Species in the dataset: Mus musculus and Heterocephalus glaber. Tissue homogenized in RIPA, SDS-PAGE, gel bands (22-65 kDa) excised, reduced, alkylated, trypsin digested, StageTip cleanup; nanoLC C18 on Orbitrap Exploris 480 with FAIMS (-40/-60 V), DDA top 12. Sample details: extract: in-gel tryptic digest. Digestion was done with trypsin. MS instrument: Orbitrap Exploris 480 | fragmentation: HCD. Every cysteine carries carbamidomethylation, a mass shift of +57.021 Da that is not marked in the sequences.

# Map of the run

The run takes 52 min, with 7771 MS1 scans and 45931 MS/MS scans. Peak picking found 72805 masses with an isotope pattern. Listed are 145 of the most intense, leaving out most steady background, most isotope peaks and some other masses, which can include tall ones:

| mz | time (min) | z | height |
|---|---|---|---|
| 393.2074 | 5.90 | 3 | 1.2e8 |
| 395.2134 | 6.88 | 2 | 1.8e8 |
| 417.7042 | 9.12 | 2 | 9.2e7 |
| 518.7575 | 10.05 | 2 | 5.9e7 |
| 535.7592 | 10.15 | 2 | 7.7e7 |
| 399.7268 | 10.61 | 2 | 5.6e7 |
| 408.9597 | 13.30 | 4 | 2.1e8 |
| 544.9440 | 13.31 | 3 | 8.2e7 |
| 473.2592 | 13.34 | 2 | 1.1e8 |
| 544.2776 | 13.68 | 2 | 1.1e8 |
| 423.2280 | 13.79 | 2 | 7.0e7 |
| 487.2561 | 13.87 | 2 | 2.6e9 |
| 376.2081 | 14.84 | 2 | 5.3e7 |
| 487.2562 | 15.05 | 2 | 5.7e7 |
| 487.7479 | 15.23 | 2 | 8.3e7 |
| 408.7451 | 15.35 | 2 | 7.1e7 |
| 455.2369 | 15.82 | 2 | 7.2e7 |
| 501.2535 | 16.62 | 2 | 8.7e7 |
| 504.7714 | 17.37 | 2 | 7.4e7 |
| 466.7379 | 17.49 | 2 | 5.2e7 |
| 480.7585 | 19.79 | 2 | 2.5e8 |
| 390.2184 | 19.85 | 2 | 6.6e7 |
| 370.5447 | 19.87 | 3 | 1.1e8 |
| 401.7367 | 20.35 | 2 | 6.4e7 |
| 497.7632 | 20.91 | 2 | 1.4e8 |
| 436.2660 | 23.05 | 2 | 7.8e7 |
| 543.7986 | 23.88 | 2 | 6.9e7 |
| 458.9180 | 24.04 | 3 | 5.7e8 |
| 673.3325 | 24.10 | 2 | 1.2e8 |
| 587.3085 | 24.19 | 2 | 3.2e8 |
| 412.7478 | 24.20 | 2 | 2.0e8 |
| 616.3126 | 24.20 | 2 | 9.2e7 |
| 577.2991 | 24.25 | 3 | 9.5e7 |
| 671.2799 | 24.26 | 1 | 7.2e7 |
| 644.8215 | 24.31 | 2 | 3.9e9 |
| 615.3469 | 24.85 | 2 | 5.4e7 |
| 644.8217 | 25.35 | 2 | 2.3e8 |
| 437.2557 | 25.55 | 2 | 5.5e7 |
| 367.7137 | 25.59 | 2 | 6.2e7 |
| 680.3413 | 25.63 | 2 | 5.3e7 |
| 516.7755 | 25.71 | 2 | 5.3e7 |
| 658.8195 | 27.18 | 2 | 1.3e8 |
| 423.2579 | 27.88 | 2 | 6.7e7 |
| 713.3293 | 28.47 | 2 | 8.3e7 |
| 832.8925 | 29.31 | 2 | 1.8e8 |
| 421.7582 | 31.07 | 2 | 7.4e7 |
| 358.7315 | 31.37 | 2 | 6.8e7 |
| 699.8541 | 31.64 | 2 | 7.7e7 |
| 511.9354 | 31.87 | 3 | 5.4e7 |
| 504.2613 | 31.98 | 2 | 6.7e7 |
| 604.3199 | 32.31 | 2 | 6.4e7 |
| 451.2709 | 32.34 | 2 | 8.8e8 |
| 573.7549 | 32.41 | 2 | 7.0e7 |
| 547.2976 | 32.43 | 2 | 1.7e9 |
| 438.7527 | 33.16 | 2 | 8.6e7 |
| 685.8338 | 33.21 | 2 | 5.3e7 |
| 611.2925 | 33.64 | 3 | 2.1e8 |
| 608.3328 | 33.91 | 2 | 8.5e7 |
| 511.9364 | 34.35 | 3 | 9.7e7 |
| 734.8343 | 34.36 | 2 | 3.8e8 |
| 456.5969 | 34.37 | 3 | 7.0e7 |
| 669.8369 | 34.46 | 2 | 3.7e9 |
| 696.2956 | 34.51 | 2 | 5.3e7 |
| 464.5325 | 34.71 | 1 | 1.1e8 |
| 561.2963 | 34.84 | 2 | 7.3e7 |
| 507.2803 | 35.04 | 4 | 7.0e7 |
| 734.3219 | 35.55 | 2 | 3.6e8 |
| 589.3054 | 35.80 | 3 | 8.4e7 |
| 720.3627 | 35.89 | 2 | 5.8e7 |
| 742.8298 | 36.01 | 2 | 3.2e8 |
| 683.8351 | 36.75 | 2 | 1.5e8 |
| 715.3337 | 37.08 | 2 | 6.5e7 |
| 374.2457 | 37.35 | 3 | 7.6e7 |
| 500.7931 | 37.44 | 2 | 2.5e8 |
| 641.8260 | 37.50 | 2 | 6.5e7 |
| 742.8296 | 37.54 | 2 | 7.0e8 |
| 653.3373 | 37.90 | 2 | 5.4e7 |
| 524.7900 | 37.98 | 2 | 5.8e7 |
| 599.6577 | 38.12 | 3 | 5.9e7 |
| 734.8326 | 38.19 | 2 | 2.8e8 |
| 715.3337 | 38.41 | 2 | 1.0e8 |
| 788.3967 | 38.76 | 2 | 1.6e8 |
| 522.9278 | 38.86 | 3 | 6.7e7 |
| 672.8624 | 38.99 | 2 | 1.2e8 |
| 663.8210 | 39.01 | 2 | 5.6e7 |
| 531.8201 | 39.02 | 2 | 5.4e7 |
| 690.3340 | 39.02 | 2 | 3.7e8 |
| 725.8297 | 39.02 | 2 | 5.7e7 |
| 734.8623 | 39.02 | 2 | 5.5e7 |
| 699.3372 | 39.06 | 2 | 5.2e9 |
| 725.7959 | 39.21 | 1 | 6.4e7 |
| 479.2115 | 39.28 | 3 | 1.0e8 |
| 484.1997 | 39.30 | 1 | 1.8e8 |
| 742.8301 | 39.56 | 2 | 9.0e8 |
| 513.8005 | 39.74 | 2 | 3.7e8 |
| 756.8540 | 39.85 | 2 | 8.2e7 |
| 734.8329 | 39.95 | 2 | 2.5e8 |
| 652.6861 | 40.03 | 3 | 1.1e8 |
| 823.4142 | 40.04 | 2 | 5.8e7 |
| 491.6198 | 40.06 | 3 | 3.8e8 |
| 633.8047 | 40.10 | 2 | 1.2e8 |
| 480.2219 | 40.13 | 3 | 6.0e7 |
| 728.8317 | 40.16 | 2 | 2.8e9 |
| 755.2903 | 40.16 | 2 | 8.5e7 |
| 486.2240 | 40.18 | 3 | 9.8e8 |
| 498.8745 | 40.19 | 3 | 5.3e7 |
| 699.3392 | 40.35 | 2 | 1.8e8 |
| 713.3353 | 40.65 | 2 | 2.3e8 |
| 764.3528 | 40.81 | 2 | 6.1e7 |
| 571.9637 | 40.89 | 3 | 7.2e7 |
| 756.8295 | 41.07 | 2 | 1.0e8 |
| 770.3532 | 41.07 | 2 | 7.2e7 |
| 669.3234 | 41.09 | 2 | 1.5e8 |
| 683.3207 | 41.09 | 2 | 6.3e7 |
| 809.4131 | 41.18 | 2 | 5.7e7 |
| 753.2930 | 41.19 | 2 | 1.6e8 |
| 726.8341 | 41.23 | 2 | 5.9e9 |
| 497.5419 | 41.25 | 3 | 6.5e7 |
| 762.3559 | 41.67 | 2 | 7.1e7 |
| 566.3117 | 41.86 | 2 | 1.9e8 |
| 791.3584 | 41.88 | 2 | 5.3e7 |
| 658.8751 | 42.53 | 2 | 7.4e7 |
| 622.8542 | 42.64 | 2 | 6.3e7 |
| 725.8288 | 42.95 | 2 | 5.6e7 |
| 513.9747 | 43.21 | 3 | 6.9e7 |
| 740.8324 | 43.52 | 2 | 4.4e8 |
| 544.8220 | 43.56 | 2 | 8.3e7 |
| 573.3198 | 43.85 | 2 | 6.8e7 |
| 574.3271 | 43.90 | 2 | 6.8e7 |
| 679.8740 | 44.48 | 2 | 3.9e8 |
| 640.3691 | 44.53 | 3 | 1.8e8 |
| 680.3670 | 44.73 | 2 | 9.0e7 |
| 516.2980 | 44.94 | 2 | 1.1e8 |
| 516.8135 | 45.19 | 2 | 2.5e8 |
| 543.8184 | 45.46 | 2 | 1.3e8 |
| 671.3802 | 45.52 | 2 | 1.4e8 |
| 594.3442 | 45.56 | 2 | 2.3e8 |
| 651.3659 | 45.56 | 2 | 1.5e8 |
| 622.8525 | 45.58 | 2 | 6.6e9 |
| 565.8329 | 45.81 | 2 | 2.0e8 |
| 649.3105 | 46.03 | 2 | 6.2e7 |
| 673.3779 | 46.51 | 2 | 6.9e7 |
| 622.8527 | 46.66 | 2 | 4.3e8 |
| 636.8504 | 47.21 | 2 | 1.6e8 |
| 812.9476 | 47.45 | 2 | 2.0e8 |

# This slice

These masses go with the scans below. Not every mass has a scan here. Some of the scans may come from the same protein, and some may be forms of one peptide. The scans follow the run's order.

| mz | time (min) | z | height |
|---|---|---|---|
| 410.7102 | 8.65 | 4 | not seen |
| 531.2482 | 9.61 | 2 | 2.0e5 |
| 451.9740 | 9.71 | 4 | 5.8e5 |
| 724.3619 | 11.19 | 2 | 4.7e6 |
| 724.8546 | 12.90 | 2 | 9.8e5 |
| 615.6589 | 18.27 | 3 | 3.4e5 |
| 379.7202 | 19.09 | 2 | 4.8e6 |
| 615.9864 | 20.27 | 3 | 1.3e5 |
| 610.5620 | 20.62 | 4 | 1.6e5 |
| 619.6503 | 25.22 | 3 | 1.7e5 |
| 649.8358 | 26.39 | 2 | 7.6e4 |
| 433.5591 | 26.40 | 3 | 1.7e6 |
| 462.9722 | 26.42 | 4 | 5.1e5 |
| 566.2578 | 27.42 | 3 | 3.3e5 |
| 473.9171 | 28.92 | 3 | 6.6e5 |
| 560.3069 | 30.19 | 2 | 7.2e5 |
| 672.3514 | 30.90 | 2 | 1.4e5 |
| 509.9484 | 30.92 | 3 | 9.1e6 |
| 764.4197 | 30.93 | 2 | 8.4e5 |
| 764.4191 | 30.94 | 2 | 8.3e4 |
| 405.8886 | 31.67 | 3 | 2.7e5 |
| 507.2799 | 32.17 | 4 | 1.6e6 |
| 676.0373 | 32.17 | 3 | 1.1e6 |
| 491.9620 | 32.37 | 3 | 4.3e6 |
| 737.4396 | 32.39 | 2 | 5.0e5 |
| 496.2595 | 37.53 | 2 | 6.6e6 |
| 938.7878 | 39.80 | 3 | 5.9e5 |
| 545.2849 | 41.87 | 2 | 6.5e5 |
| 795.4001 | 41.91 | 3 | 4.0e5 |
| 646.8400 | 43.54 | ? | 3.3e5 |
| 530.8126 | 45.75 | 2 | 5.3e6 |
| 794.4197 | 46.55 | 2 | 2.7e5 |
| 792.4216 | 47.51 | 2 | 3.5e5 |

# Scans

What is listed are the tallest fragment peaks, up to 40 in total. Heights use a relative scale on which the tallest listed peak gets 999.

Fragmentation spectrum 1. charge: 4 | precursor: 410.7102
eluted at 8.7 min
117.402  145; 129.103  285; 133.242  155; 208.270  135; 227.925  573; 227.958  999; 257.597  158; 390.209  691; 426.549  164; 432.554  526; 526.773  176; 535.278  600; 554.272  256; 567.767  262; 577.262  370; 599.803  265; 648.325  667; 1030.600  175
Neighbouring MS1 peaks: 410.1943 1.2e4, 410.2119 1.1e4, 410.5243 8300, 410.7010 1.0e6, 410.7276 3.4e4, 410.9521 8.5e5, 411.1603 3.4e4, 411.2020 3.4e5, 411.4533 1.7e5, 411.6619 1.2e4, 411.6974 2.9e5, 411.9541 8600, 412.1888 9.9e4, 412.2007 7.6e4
Marked peaks: 390.209: y4 | 535.278: y10^2 | 599.803: y11^2 +E | 648.325: y12^2 +P | 432.554: y12^3 | 567.767: b10-NH3^2
Shortlist:
1) KTDPETGREHVSGAR 90%
Source protein: Glycerol-3-phosphate dehydrogenase (Gpd2, G5BQN8, Heterocephalus glaber)

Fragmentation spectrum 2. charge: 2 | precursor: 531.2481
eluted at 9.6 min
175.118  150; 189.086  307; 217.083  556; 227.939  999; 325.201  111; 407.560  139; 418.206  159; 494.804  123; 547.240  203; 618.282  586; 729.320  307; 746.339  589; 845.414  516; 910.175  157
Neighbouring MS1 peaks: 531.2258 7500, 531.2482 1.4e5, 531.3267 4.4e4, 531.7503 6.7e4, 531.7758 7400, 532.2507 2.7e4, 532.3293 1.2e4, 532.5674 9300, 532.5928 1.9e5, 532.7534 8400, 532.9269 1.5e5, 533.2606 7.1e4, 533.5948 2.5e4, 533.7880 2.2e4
Marked peaks: 175.118: y1 +R | 418.206: y3 +QD | 547.240: y4 +E | 618.282: y5 +A | 746.339: y6 +Q | 845.414: y7 +V | 217.083: b2 +SE | 729.320: y6-NH3 | 189.086: a2
Shortlist:
1) SEVQAEQDR 99%
Source protein: MICOS complex subunit MIC60 (Immt, A0AAX6P6M9, Heterocephalus glaber)

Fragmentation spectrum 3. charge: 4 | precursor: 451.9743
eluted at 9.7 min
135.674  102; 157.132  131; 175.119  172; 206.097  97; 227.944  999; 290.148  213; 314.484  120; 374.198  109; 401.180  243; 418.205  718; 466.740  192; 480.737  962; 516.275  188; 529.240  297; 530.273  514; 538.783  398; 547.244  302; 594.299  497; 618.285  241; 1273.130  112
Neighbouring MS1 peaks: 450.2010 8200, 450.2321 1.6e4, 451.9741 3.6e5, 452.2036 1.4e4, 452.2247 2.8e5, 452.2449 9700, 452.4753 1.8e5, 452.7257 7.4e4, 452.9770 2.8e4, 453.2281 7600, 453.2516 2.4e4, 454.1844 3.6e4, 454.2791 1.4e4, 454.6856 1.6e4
Relative to scan 2, this peptide measures about 743.39 Da heavier. The peaks in common include that scan's y1, y3, y4 and y5.
Marked peaks: 175.119: y1 +R | 290.148: y2 +D | 418.205: y3 +Q | 547.244: y4 +E | 618.285: y5 +A | 480.737: b8^2 | 530.273: b9^2 +V | 594.299: b10^2 +Q | 401.180: y3-NH3 | 529.240: y4-H2O | 157.132: a2
Shortlist:
1) ALEHHRSEVQAEQDR 99%
Source protein: MICOS complex subunit MIC60 (Immt, A0AAX6P6M9, Heterocephalus glaber)

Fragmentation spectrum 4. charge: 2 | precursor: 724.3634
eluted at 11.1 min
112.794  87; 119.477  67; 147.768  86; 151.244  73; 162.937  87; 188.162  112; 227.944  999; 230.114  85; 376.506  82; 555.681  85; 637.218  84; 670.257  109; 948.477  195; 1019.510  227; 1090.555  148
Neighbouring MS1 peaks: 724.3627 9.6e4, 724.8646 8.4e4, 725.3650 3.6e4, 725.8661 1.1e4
Marked peaks: 948.477: y10 | 1019.510: y11 +A | 1090.555: y12 +A | 230.114: b3 +SAA
Shortlist:
1) SAAQAAAQTNSTAAGK 90%
Source protein: Plasminogen activator inhibitor 1 RNA-binding protein (GW7_01528, G5BSQ3, Heterocephalus glaber)

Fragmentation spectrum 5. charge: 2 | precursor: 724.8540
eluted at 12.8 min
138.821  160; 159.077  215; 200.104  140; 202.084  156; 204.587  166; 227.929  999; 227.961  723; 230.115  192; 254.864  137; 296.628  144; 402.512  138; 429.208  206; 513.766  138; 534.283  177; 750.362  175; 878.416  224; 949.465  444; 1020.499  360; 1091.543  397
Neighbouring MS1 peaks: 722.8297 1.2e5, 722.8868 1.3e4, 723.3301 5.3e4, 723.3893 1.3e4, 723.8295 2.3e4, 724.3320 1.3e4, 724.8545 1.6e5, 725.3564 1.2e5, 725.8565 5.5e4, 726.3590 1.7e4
Compared with scan 4, the neutral mass is about 0.98 Da heavier. Recurring here: scan 4's b3. Shifted by that mass: that scan's y10 to 949.465, y11 to 1020.499, y12 to 1091.543.
Marked peaks: 534.283: y6 | 750.362: y8 +TN[+0.9840] | 878.416: y9 +Q | 949.465: y10 +A | 1020.499: y11 +A | 1091.543: y12 +A | 159.077: b2 +SA | 230.115: b3 +A | 429.208: b5 +QA | 200.104: internal-AQ
Shortlist:
1) SAAQAAAQTN[+0.9840]STAAGK 95%
Source protein: Plasminogen activator inhibitor 1 RNA-binding protein (GW7_01528, G5BSQ3, Heterocephalus glaber)

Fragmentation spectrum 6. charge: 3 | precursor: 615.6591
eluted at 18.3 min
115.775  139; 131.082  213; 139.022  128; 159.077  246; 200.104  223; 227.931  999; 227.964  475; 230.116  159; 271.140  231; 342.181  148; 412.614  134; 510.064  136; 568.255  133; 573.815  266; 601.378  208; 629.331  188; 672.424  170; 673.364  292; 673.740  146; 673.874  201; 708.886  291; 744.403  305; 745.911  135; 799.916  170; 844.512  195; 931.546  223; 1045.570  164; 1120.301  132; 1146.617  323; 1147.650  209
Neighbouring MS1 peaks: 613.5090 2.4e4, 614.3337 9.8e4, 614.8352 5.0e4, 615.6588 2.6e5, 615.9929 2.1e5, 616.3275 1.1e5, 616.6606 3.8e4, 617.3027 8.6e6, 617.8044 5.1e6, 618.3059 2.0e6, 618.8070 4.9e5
Against scan 5, the neutral mass is about 396.26 Da heavier. The peaks in common include that scan's b2 and b3. Moved by the same mass: that scan's y8 to 1146.617 (y11 here).
Marked peaks: 601.378: y5 | 672.424: y6 +A | 844.512: y8 +TA | 931.546: y9 +S | 1045.570: y10 +N | 1146.617: y11 +T | 573.815: y11^2 | 673.364: y13^2 +AQ | 708.886: y14^2 +A | 744.403: y15^2 +A | 159.077: b2 +SA | 230.116: b3 +A | 629.331: y12-NH3^2 | 799.916: y16-NH3^2 | 131.082: a2 | 200.104: internal-AQ | 271.140: internal-AAQ | 342.181: internal-AAQA
Shortlist:
1) SAAQAAAQTNSTAAGKQLR 99%
Source protein: Plasminogen activator inhibitor 1 RNA-binding protein (GW7_01528, G5BSQ3, Heterocephalus glaber)

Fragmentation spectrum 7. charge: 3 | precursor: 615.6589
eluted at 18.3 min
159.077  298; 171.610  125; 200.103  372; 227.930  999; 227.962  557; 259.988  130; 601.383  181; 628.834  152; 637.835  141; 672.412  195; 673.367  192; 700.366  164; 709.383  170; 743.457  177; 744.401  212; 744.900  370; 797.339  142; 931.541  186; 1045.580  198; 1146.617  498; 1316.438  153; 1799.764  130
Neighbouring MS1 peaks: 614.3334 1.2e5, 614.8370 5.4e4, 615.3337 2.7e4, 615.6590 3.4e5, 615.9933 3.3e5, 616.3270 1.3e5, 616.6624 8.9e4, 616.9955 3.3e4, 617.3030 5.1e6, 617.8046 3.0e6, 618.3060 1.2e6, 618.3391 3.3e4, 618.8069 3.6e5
Same precursor as scan 6 and at about the same time. The peaks in common include that scan's b2, y5, y6, y9, y10, y11, y13^2 and y15^2.
Marked peaks: 601.383: y5 | 672.412: y6 +A | 743.457: y7 +A | 931.541: y9 +ST | 1045.580: y10 +N | 1146.617: y11 +T | 637.835: y12^2 +Q | 673.367: y13^2 +A | 744.401: y15^2 +AA | 159.077: b2 +SA | 628.834: y12-H2O^2 | 700.366: y14-NH3^2 | 200.103: internal-AQ | 744.900: y15^2 iso1
Shortlist:
1) SAAQAAAQTNSTAAGKQLR 99%
Source protein: Plasminogen activator inhibitor 1 RNA-binding protein (GW7_01528, G5BSQ3, Heterocephalus glaber)

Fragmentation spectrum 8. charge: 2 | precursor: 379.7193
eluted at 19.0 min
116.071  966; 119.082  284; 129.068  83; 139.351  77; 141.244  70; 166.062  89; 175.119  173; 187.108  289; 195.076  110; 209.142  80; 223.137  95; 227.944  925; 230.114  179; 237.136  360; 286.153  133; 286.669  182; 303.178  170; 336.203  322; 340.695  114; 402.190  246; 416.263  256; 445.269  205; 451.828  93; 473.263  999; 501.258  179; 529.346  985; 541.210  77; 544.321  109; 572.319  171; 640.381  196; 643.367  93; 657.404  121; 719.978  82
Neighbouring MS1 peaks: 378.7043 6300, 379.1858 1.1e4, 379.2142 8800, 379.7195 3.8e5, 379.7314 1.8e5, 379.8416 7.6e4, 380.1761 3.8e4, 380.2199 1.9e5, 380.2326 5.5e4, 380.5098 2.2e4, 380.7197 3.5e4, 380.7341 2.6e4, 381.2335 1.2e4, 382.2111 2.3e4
Marked peaks: 116.071: y1 +P | 187.108: y2 +A | 237.136: b2 +VH | 336.203: b3 +V | 473.263: b4 +H | 286.669: b5^2 +V | 643.367: b6 +A | 209.142: a2 | 445.269: a4
Shortlist:
1) VHVHVAP 95%
Source protein: Sulfite oxidase, mitochondrial (SUOX, A0A0P6JCY0, Heterocephalus glaber)

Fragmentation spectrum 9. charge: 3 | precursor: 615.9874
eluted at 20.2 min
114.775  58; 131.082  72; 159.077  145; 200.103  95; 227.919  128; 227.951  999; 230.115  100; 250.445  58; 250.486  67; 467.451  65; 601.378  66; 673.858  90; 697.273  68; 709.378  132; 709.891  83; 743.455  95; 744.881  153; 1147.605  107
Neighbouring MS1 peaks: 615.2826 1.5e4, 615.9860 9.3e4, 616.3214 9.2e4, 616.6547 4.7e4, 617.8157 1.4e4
Relative to scan 6, the neutral mass is about 0.98 Da heavier. The peaks in common include scan 6's b2, b3 and y5. Moved by the same mass, divided by the ion's charge: that scan's y11 to 1147.605, y13^2 to 673.858, y14^2 to 709.378, y15^2 to 744.881.
Marked peaks: 601.378: y5 | 743.455: y7 +AA | 1147.605: y11 | 673.858: y13^2 +AQ | 709.378: y14^2 +A | 744.881: y15^2 +A | 159.077: b2 +SA | 230.115: b3 +A | 131.082: a2 | 200.103: internal-AAG
Shortlist:
1) SAAQAAAQTN[+0.9840]STAAGKQLR 75%
2) SAAQAAAQ[+0.9840]TNSTAAGKQLR 10%
The doubt is over which residue is modified.
Source protein: Plasminogen activator inhibitor 1 RNA-binding protein (GW7_01528, G5BSQ3, Heterocephalus glaber)

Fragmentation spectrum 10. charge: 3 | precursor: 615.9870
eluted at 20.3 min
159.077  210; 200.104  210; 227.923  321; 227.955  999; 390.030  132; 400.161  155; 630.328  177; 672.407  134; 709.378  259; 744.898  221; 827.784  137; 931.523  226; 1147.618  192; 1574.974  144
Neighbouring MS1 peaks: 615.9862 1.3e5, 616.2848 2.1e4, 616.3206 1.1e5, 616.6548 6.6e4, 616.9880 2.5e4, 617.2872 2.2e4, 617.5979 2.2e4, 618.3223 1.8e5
Against scan 6, this peptide measures about 0.98 Da heavier. Shared peaks include that scan's b2. Moved by the same mass, divided by the ion's charge: scan 6's y11 to 1147.618, y14^2 to 709.378, y15^2 to 744.898.
Marked peaks: 672.407: y6 | 931.523: y9 +STA | 1147.618: y11 +TN[+0.9840] | 709.378: y14^2 +AAQ | 744.898: y15^2 +A | 159.077: b2 +SA | 200.104: internal-AAG
Shortlist:
1) SAAQAAAQTN[+0.9840]STAAGKQLR 75%
2) SAAQAAAQ[+0.9840]TNSTAAGKQLR 5%
The doubt is over which residue is modified.
Source protein: Plasminogen activator inhibitor 1 RNA-binding protein (GW7_01528, G5BSQ3, Heterocephalus glaber)

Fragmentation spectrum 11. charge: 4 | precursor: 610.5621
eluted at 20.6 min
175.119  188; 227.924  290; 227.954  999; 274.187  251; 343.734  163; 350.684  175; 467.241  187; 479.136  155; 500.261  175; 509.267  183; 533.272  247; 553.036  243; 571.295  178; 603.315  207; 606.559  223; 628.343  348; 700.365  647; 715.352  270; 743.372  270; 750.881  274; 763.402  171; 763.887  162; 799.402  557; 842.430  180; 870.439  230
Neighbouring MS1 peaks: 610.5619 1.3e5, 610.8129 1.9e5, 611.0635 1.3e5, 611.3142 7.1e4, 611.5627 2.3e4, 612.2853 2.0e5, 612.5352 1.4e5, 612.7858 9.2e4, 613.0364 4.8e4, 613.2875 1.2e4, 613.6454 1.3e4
Marked peaks: 175.119: y1 +R | 274.187: y2 +V | 603.315: y5 +AEE | 700.365: y6 +P | 350.684: y6^2 | 715.352: y13^2 | 750.881: y14^2 +A | 799.402: y15^2 +P | 533.272: y15^3 | 842.430: b7 | 870.439: b16^2
Shortlist:
1) VDVREDKPAASRADTQPAEEVR 90%
Source protein: Band 4.1-like protein 2 isoform X1 (Epb41l2, A0AAX6QX86, Heterocephalus glaber)

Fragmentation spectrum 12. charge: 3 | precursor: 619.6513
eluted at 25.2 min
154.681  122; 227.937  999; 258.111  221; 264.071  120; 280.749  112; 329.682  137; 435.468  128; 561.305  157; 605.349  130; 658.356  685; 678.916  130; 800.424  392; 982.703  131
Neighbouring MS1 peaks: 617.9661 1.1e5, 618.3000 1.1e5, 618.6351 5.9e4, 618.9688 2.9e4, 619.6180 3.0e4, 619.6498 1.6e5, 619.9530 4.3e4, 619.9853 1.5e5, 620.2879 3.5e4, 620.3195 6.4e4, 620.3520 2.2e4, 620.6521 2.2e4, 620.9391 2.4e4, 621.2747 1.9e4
Marked peaks: 561.305: y4 | 658.356: y5 +P | 329.682: y5^2 | 800.424: y13^2 | 258.111: b2 +EQ
Shortlist:
1) EQVLDREDTLPKEER 60%
Source protein: Band 4.1-like protein 2 isoform X1 (Epb41l2, A0AAX6QX86, Heterocephalus glaber), if the peptide is right

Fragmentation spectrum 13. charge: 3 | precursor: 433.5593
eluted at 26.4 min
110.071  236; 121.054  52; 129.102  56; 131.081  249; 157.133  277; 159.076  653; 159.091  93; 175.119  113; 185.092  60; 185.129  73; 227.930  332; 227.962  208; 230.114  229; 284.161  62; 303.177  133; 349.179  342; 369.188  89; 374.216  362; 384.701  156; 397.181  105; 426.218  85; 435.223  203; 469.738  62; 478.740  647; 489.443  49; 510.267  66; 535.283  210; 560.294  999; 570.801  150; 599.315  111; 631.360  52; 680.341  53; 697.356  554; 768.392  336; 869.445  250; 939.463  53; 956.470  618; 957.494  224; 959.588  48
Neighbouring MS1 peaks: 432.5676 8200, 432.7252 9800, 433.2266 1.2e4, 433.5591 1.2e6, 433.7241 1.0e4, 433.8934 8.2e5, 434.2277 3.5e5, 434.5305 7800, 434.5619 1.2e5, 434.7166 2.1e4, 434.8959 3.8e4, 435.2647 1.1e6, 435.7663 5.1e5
Marked peaks: 175.119: y1 +R | 303.177: y3 +GA | 374.216: y4 +A | 560.294: y5 +W | 697.356: y6 +H | 349.179: y6^2 | 768.392: y7 +A | 384.701: y7^2 | 869.445: y8 +T | 435.223: y8^2 | 956.470: y9 +S | 478.740: y9^2 | 535.283: y10^2 +I | 570.801: y11^2 +A | 599.315: y12^2 +G | 159.076: b2 +TG | 230.114: b3 +A | 426.218: y8-H2O^2 | 469.738: y9-H2O^2 | 131.081: a2 | 157.133: internal-AI-CO | 185.129: internal-AI | 397.181: internal-STAH | 110.071: imm. H | 159.091: imm. W
Shortlist:
1) TGAISTAHWAGAR 99%
Source protein: Sulfite oxidase, mitochondrial (SUOX, A0A0P6JCY0, Heterocephalus glaber)

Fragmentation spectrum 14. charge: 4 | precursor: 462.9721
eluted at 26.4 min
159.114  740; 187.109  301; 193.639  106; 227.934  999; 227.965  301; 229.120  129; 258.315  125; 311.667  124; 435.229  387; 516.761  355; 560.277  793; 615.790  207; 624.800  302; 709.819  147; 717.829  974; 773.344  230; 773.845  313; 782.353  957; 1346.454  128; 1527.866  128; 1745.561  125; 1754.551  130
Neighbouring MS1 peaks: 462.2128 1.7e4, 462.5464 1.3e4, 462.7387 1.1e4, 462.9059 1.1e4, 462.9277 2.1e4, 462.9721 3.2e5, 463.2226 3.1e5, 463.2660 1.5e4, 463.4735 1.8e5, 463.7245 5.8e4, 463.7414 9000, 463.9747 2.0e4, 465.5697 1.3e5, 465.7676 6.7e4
Marked peaks: 435.229: y6^2 | 516.761: y7^2 +Y | 560.277: y8^2 +S | 624.800: y9^2 +E | 717.829: y11^2 +GE | 782.353: y12^2 +E | 187.109: b2 +VS | 615.790: y9-H2O^2 | 773.344: y12-H2O^2 | 773.845: y12-NH3^2 | 159.114: a2 | 229.120: internal-VE
Shortlist:
1) VSVEGEESYSHWQRR 99%
Source protein: Sulfite oxidase, mitochondrial (SUOX, A0A0P6JCY0, Heterocephalus glaber)

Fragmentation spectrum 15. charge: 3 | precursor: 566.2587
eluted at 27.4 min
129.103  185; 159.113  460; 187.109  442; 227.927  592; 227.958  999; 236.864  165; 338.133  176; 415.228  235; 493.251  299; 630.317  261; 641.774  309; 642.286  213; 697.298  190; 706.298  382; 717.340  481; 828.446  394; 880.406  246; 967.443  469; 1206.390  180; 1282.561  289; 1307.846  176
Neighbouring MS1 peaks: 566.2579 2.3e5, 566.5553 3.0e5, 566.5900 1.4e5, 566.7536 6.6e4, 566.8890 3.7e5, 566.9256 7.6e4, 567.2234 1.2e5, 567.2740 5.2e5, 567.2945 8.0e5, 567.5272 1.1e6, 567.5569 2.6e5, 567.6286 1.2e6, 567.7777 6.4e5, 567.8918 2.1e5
Compared with scan 14, the neutral mass is about 152.11 Da lighter. Shared peaks include that scan's b2. Moved by the same mass, divided by the ion's charge: scan 14's y11^2 to 641.774 (y10^2 here), y12^2 to 706.298 (y11^2 here).
Marked peaks: 493.251: y3 +W[+3.9949]QR | 630.317: y4 +H | 717.340: y5 +S | 880.406: y6 +Y | 967.443: y7 +S | 1282.561: y10 +GEE | 641.774: y10^2 | 706.298: y11^2 +E | 187.109: b2 +VS | 697.298: y11-H2O^2 | 159.113: a2 | 338.133: internal-SYS
Shortlist:
1) VSVEGEESYSHW[+3.9949]QR 85%
Source protein: Sulfite oxidase, mitochondrial (SUOX, A0A0P6JCY0, Heterocephalus glaber)

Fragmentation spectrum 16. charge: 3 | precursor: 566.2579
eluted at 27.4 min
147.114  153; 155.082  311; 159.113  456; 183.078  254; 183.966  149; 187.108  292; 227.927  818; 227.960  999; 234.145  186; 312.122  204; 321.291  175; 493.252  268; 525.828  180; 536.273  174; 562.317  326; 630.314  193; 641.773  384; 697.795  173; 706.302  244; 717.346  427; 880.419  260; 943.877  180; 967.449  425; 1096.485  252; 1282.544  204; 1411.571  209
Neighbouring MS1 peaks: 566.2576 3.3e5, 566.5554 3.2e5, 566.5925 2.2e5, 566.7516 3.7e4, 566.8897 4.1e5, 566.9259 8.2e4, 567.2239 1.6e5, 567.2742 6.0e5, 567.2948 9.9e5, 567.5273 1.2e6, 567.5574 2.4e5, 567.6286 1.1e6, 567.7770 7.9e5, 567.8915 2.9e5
Same precursor as scan 15 and at about the same time. Recurring here: that scan's y3, y4, y5, y6, y7, y10, y10^2 and y11^2.
Marked peaks: 493.252: y3 +W[+3.9949]QR | 630.314: y4 +H | 717.346: y5 +S | 880.419: y6 +Y | 967.449: y7 +S | 1096.485: y8 +E | 1282.544: y10 +GE | 641.773: y10^2 | 1411.571: y11 +E | 706.302: y11^2 | 187.108: b2 +VS | 697.795: b12^2 | 159.113: a2
Shortlist:
1) VSVEGEESYSHW[+3.9949]QR 85%
Source protein: Sulfite oxidase, mitochondrial (SUOX, A0A0P6JCY0, Heterocephalus glaber)

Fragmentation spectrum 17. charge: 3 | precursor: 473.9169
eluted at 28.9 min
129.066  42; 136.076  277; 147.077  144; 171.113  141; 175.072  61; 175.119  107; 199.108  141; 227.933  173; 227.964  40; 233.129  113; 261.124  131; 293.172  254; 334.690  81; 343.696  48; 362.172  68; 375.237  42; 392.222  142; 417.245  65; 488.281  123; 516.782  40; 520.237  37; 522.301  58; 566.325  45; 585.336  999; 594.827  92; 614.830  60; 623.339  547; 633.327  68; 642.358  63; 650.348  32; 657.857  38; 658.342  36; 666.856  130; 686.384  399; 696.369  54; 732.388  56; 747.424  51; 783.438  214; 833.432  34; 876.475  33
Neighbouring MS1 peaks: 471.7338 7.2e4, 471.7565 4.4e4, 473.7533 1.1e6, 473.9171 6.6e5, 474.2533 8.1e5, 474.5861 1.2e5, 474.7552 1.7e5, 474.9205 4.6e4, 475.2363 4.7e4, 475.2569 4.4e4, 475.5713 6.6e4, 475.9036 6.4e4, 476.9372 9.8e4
Marked peaks: 175.119: y1 +R | 375.237: y3 +IS | 522.301: y4 +F | 747.424: y6 +PQ | 516.782: y8^2 +RE | 566.325: y9^2 +V | 594.827: y10^2 +G | 623.339: y11^2 +G | 666.856: y12^2 +S | 175.072: b2 +SS | 633.327: y5-NH3 | 614.830: y11-NH3^2 | 657.857: y12-H2O^2 | 658.342: y12-NH3^2 | 147.077: a2
Shortlist:
1) SSGGVREPQFISR 99%
Source protein: Vitronectin (GW7_08170, G5BVN8, Heterocephalus glaber)
Another precursor seems to contribute: YPTPALER (2+), giving 261.124: b2 | 362.172: b3 | 417.245: y3 | 488.281: y4 | 585.336: y5 | 686.384: y6 | 783.438: y7

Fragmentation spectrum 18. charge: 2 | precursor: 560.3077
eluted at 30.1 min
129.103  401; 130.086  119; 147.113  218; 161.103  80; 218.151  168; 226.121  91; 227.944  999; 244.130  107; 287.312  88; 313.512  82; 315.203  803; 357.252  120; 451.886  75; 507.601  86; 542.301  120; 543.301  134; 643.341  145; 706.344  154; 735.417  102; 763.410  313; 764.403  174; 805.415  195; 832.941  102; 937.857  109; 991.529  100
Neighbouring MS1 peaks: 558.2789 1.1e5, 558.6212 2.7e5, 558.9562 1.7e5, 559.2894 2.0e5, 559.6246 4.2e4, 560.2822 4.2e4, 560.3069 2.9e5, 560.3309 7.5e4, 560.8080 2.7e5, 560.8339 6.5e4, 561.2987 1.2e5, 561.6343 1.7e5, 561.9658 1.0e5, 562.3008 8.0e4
Marked peaks: 147.113: y1 +K | 218.151: y2 +A | 315.203: y3 +P | 763.410: y7 | 991.529: y9 +DI | 244.130: b2 +KD | 706.344: b6 | 805.415: b7 +V | 129.103: y1-H2O | 130.086: y1-NH3 | 226.121: b2-H2O
Shortlist:
1) KDIDSFVPAK 99%
Source protein: Acetyltransferase component of pyruvate dehydrogenase complex (DLAT, G5CAZ8, Heterocephalus glaber)

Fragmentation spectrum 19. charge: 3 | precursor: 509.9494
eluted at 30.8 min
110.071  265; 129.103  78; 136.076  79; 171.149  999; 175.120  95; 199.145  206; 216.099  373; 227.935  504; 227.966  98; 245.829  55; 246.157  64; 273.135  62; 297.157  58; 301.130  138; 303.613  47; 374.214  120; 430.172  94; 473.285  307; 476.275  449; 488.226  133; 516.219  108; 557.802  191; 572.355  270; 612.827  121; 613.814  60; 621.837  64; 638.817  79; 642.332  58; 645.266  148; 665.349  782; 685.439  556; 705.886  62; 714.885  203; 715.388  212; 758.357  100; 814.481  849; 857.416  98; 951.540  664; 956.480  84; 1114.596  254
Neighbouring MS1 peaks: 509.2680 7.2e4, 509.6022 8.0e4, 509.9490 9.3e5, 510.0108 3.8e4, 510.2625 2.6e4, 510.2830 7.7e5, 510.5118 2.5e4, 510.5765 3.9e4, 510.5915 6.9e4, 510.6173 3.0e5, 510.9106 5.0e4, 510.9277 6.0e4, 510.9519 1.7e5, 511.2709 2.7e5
Marked peaks: 175.120: y1 +R | 246.157: y2 +A | 374.214: y3 +Q | 473.285: y4 +V | 572.355: y5 +V | 685.439: y6 +L | 814.481: y7 +E | 951.540: y8 +H | 476.275: y8^2 | 1114.596: y9 +Y | 557.802: y9^2 | 621.837: y10^2 +Q | 665.349: y11^2 +S | 714.885: y12^2 +V | 199.145: b2 +VV | 956.480: b8 | 612.827: y10-H2O^2 | 705.886: y12-H2O^2 | 171.149: a2 | 216.099: internal-SQ | 273.135: internal-YH-CO | 301.130: internal-YH | 430.172: internal-YHE | 516.219: internal-SQYH | 110.071: imm. H | 136.076: imm. Y | 715.388: y12^2 iso1
Shortlist:
1) VVSQYHELVVQAR 99%
Source protein: MICOS complex subunit MIC60 (Immt, A0AAX6P6M9, Heterocephalus glaber)

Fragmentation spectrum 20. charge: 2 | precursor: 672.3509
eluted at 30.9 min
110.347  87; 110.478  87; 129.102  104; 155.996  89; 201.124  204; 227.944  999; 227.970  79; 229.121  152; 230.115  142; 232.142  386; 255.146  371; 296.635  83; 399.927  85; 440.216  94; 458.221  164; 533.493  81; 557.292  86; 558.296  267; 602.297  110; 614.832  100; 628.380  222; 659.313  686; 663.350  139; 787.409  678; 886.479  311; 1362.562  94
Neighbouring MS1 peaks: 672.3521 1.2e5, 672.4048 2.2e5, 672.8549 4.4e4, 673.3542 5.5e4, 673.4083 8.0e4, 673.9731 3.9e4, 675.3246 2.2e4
Marked peaks: 232.142: y2 +GR | 602.297: y6 | 659.313: y7 +G | 787.409: y8 +K | 886.479: y9 +V | 558.296: y11^2 +TQ | 614.832: y12^2 +L | 229.121: b2 +DL | 458.221: b4 +TQ | 557.292: b5 +V | 440.216: b4-H2O | 201.124: a2 | 663.350: p-H2O^2 | 230.115: internal-TQ
Shortlist:
1) DLTQVKGTGPDGR 99%
Source protein: Acetyltransferase component of pyruvate dehydrogenase complex (DLAT, G5CAZ8, Heterocephalus glaber)

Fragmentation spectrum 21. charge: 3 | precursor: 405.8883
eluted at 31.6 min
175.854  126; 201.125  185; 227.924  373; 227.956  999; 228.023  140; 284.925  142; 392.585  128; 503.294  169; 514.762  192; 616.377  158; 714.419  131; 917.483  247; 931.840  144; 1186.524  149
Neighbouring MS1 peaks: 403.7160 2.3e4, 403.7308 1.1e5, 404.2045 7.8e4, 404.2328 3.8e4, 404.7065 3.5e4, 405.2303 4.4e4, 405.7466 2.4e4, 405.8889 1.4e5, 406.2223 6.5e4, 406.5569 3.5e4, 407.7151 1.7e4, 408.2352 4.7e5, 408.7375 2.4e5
Marked peaks: 503.294: y4 | 616.377: y5 +L | 917.483: y7 +DW | 514.762: y8-NH3^2
Shortlist:
1) VAQDWLKEAR 90%
Source protein: MICOS complex subunit MIC60 (Immt, A0AAX6P6M9, Heterocephalus glaber)

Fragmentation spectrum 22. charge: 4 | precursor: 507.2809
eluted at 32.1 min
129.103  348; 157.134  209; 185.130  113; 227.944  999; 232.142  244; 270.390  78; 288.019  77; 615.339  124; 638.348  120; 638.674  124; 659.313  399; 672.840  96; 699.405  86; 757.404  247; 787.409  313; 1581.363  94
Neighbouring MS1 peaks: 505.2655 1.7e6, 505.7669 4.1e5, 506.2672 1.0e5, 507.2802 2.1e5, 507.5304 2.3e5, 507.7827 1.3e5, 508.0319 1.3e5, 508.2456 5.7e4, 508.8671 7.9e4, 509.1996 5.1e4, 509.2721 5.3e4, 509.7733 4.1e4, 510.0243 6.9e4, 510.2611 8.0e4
Relative to scan 20, this peptide measures about 682.41 Da heavier. Recurring here: that scan's y2, y7 and y8.
Marked peaks: 232.142: y2 +GR | 659.313: y7 | 787.409: y8 +K | 757.404: y15^2 | 638.348: y19^3 | 185.130: b2 +LA | 157.134: a2
Shortlist:
1) LAAEKGIDLTQVKGTGPDGR 90%
Source protein: Acetyltransferase component of pyruvate dehydrogenase complex (DLAT, G5CAZ8, Heterocephalus glaber)

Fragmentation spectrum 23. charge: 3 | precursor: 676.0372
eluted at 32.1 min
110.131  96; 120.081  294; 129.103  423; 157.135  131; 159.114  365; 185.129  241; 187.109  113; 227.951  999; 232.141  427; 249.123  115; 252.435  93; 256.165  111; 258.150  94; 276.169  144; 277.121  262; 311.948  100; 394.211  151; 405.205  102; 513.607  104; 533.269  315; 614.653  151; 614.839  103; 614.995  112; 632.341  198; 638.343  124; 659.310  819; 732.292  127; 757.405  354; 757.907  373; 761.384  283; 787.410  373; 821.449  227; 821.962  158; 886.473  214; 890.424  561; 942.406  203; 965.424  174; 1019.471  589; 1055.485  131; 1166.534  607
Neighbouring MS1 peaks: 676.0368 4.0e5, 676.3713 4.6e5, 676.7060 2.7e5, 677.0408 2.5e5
The same neutral mass as scan 22, in a different charge state and at about the same time. The peaks in common include scan 22's b2, y2, y7, y8, y15^2 and y19^3.
Marked peaks: 232.141: y2 +GR | 659.310: y7 | 787.410: y8 +K | 394.211: y8^2 | 886.473: y9 +V | 614.839: y12^2 +LTQ | 757.405: y15^2 +GID | 821.449: y16^2 +K | 638.343: y19^3 +AAE | 185.129: b2 +LA | 256.165: b3 +A | 157.135: a2 | 757.907: y15^2 iso1
Shortlist:
1) LAAEKGIDLTQVKGTGPDGR 90%
Source protein: Acetyltransferase component of pyruvate dehydrogenase complex (DLAT, G5CAZ8, Heterocephalus glaber)

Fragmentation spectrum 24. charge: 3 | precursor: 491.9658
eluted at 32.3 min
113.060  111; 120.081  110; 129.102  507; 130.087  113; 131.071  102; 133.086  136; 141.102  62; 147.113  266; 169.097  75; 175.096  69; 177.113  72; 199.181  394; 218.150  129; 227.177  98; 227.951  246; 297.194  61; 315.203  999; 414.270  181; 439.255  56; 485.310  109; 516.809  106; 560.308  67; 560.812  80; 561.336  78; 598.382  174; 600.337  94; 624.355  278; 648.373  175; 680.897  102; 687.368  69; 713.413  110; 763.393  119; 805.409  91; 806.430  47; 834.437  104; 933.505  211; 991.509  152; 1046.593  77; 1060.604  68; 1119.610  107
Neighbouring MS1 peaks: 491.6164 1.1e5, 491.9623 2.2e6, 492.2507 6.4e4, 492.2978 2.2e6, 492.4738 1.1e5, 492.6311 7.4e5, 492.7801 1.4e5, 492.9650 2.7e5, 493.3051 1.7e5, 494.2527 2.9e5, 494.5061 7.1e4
Against scan 18, the neutral mass is about 354.27 Da heavier. Shared peaks include scan 18's y1, y2, y3, y7 and y9. Shifted by that mass: scan 18's b6 to 1060.604 (b9 here).
Marked peaks: 147.113: y1 +K | 218.150: y2 +A | 315.203: y3 +P | 414.270: y4 +V | 561.336: y5 +F | 648.373: y6 +S | 763.393: y7 +D | 991.509: y9 +DI | 1119.610: y10 +K | 560.308: y10^2 | 624.355: y11^2 +K | 680.897: y12^2 +I | 227.177: b2 +II | 1060.604: b9 | 129.102: y1-H2O | 130.087: y1-NH3 | 297.194: y3-H2O | 199.181: a2 | 141.102: internal-PA-CO | 169.097: internal-PA | 485.310: internal-IKKD | 120.081: imm. F | 560.812: y10^2 iso1
Shortlist:
1) IIKKDIDSFVPAK 90%
Source protein: Acetyltransferase component of pyruvate dehydrogenase complex (DLAT, G5CAZ8, Heterocephalus glaber)

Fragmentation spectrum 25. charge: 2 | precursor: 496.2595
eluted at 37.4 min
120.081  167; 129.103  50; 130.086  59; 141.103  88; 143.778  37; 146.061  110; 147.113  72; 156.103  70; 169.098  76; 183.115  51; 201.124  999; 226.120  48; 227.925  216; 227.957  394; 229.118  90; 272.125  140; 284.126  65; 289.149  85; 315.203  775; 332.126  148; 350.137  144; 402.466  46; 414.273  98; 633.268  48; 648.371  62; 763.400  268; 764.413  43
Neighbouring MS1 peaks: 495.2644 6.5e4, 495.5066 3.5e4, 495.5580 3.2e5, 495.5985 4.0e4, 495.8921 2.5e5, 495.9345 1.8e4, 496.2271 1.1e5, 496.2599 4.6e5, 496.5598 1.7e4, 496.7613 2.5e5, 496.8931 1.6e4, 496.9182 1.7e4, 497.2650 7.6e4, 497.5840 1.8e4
Compared with scan 18, this peptide measures about 128.10 Da lighter. The peaks in common include that scan's y1, y3 and y7.
Marked peaks: 147.113: y1 +K | 315.203: y3 +PA | 414.273: y4 +V | 648.371: y6 +SF | 763.400: y7 +D | 229.118: b2 +DI | 129.103: y1-H2O | 130.086: y1-NH3 | 201.124: a2 | 141.103: internal-PA-CO | 169.098: internal-PA | 332.126: internal-DSF-H2O | 350.137: internal-DSF | 120.081: imm. F
Shortlist:
1) DIDSFVPAK 99%
Source protein: Acetyltransferase component of pyruvate dehydrogenase complex (DLAT, G5CAZ8, Heterocephalus glaber)

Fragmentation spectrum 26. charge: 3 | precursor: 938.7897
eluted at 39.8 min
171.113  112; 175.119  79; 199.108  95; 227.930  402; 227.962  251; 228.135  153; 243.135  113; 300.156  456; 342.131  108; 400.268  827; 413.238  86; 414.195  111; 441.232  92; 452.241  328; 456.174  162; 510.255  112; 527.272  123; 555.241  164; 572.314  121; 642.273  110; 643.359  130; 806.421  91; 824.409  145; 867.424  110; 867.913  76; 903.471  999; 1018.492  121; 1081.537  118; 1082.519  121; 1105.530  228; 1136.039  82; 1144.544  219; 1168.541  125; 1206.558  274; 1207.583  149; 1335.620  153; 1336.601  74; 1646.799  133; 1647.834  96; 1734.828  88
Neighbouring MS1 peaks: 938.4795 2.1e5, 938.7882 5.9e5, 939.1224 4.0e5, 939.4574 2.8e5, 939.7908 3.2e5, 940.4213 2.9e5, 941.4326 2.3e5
Marked peaks: 175.119: y1 +R | 400.268: y3 +PK | 572.314: y5 +GD | 643.359: y6 +A | 806.421: y7 +Y | 903.471: y8 +P | 452.241: y8^2 | 1018.492: y9 +D | 1105.530: y10 +S | 1206.558: y11 +T | 1335.620: y12 +E | 1646.799: y15 +PTL | 867.424: y16^2 +S | 1144.544: y21^2 | 171.113: b2 +IG | 300.156: b3 +E | 413.238: b4 +L | 527.272: b5 +N | 1081.537: b10 | 1168.541: b11 +S | 1136.039: y21-NH3^2 | 510.255: b5-NH3 | 199.108: internal-PT | 228.135: internal-LN | 243.135: internal-EL | 342.131: internal-PED | 441.232: internal-PTLE | 456.174: internal-NPED | 555.241: internal-PEDNV | 642.273: internal-PEDNVS
Shortlist:
1) IGELNPEDNVSPTLETSDPYAGDPKR 99%
Source protein: Sulfite oxidase, mitochondrial (SUOX, A0A0P6JCY0, Heterocephalus glaber)

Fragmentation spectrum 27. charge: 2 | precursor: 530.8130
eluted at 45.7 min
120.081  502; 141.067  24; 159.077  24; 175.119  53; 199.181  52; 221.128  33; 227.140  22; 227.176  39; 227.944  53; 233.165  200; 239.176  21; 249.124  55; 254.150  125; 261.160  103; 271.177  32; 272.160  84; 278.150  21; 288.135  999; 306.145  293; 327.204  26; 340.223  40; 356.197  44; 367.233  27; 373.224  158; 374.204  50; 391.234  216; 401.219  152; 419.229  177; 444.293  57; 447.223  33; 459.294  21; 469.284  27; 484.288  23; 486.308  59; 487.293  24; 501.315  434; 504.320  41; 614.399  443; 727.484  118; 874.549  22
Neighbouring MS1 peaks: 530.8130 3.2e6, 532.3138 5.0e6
Marked peaks: 175.119: y1 +R | 444.293: y4 +VAV | 501.315: y5 +G | 614.399: y6 +L | 727.484: y7 +L | 447.223: b4 | 484.288: y5-NH3 | 306.145: a3 | 327.204: internal-GVAV
Shortlist:
1) M[+15.9949]VSLLGVAVR 98%
Source protein: Sialate:O-sulfotransferase 2 (Wscd2, D4PHA7, Mus musculus)

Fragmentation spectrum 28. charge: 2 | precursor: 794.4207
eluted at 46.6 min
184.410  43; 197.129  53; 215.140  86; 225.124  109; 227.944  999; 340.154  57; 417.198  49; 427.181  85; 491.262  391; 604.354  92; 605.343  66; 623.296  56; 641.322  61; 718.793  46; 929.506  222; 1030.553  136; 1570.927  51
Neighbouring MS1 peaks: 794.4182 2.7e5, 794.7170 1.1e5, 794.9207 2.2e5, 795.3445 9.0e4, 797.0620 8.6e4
Marked peaks: 491.262: y4 | 604.354: y5 +L | 929.506: y8 +PEV | 1030.553: y9 +T | 225.124: b2-H2O | 340.154: b3-H2O | 427.181: b4-H2O | 641.322: b6-H2O | 215.140: a2 | 417.198: internal-DSIT
Shortlist:
1) ELDSITPEVLPGW[+3.9949]K 40%
Source protein: MICOS complex subunit MIC60 (Immt, A0AAX6P6M9, Heterocephalus glaber), if the peptide is right

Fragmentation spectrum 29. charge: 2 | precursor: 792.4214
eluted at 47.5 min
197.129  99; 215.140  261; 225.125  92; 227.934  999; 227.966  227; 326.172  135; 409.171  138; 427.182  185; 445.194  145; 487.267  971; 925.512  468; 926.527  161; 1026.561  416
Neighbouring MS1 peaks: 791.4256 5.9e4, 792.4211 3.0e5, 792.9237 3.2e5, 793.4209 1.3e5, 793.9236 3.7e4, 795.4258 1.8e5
Marked peaks: 487.267: y4 | 925.512: y8 | 1026.561: y9 +T | 445.194: b4 | 225.125: b2-H2O | 427.182: b4-H2O | 215.140: a2 | 326.172: internal-PEV
Shortlist:
1) ELDSITPEVLPGWK 90%
Source protein: MICOS complex subunit MIC60 (Immt, A0AAX6P6M9, Heterocephalus glaber)

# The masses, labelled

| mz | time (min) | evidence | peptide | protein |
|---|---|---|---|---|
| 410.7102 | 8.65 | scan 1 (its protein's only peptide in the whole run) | KTDPETGREHVSGAR | Gpd2 (rests on one peptide) |
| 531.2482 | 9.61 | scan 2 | SEVQAEQDR | Immt |
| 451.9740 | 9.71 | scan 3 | ALEHHRSEVQAEQDR | Immt |
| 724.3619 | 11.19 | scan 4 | SAAQAAAQTNSTAAGK | Plasminogen activator inhibitor 1 RNA-binding protein (G5BSQ3) |
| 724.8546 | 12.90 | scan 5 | SAAQAAAQTN[+0.9840]STAAGK | Plasminogen activator inhibitor 1 RNA-binding protein (G5BSQ3) |
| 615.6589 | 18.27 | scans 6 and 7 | SAAQAAAQTNSTAAGKQLR | Plasminogen activator inhibitor 1 RNA-binding protein (G5BSQ3) |
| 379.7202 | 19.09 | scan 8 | VHVHVAP | SUOX |
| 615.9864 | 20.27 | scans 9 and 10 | SAAQAAAQTN[+0.9840]STAAGKQLR (site uncertain) | Plasminogen activator inhibitor 1 RNA-binding protein (G5BSQ3) |
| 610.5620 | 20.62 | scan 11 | VDVREDKPAASRADTQPAEEVR | Epb41l2 |
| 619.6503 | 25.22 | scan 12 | EQVLDREDTLPKEER (uncertain) | Epb41l2, if the peptide is right |
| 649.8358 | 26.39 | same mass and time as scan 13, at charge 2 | TGAISTAHWAGAR | SUOX |
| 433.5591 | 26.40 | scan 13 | TGAISTAHWAGAR | SUOX |
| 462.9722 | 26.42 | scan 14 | VSVEGEESYSHWQRR | SUOX |
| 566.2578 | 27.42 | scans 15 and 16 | VSVEGEESYSHW[+3.9949]QR | SUOX |
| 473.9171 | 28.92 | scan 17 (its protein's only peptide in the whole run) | SSGGVREPQFISR | Vitronectin (G5BVN8) (rests on one peptide) |
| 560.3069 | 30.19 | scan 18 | KDIDSFVPAK | DLAT |
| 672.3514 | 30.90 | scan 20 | DLTQVKGTGPDGR | DLAT |
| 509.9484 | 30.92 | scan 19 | VVSQYHELVVQAR | Immt |
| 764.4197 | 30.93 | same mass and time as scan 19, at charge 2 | VVSQYHELVVQAR | Immt |
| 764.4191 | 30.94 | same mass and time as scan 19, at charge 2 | VVSQYHELVVQAR | Immt |
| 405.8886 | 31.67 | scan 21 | VAQDWLKEAR | Immt |
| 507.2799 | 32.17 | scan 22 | LAAEKGIDLTQVKGTGPDGR | DLAT |
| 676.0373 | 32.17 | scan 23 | LAAEKGIDLTQVKGTGPDGR | DLAT |
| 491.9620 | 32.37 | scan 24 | IIKKDIDSFVPAK | DLAT |
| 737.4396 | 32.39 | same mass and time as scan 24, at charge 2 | IIKKDIDSFVPAK | DLAT |
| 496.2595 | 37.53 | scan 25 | DIDSFVPAK | DLAT |
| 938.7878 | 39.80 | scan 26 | IGELNPEDNVSPTLETSDPYAGDPKR | SUOX |
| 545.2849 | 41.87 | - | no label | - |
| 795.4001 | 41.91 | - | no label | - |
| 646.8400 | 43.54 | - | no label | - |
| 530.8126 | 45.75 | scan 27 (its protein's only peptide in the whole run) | M[+15.9949]VSLLGVAVR | Wscd2 (rests on one peptide) |
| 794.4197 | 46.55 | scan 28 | ELDSITPEVLPGW[+3.9949]K (only a guess) | Immt, if the peptide is right |
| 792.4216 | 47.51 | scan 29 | ELDSITPEVLPGWK | Immt |

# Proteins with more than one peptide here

- Scans 2, 3, 19, 21 and 29: 5 peptides of MICOS complex subunit MIC60 (Immt, A0AAX6P6M9, Heterocephalus glaber). These scans cover residues 288-300, 306-319, 386-400 and 654-663 of its 692 residues. Scan 28 may belong here too.
- Scans 4, 5, 6, 7, 9 and 10: 2 peptides of Plasminogen activator inhibitor 1 RNA-binding protein (GW7_01528, G5BSQ3, Heterocephalus glaber). These scans cover residues 53-71 of its 410 residues.
- Scans 8, 13, 14, 15, 16 and 26: 5 peptides of Sulfite oxidase, mitochondrial (SUOX, A0A0P6JCY0, Heterocephalus glaber). These scans cover residues 157-182, 285-297, 384-398 and 539-545 of its 545 residues.
- Scans 18, 20, 22, 23, 24 and 25: 5 peptides of Acetyltransferase component of pyruvate dehydrogenase complex (DLAT, G5CAZ8, Heterocephalus glaber). These scans cover residues 372-404 of its 655 residues.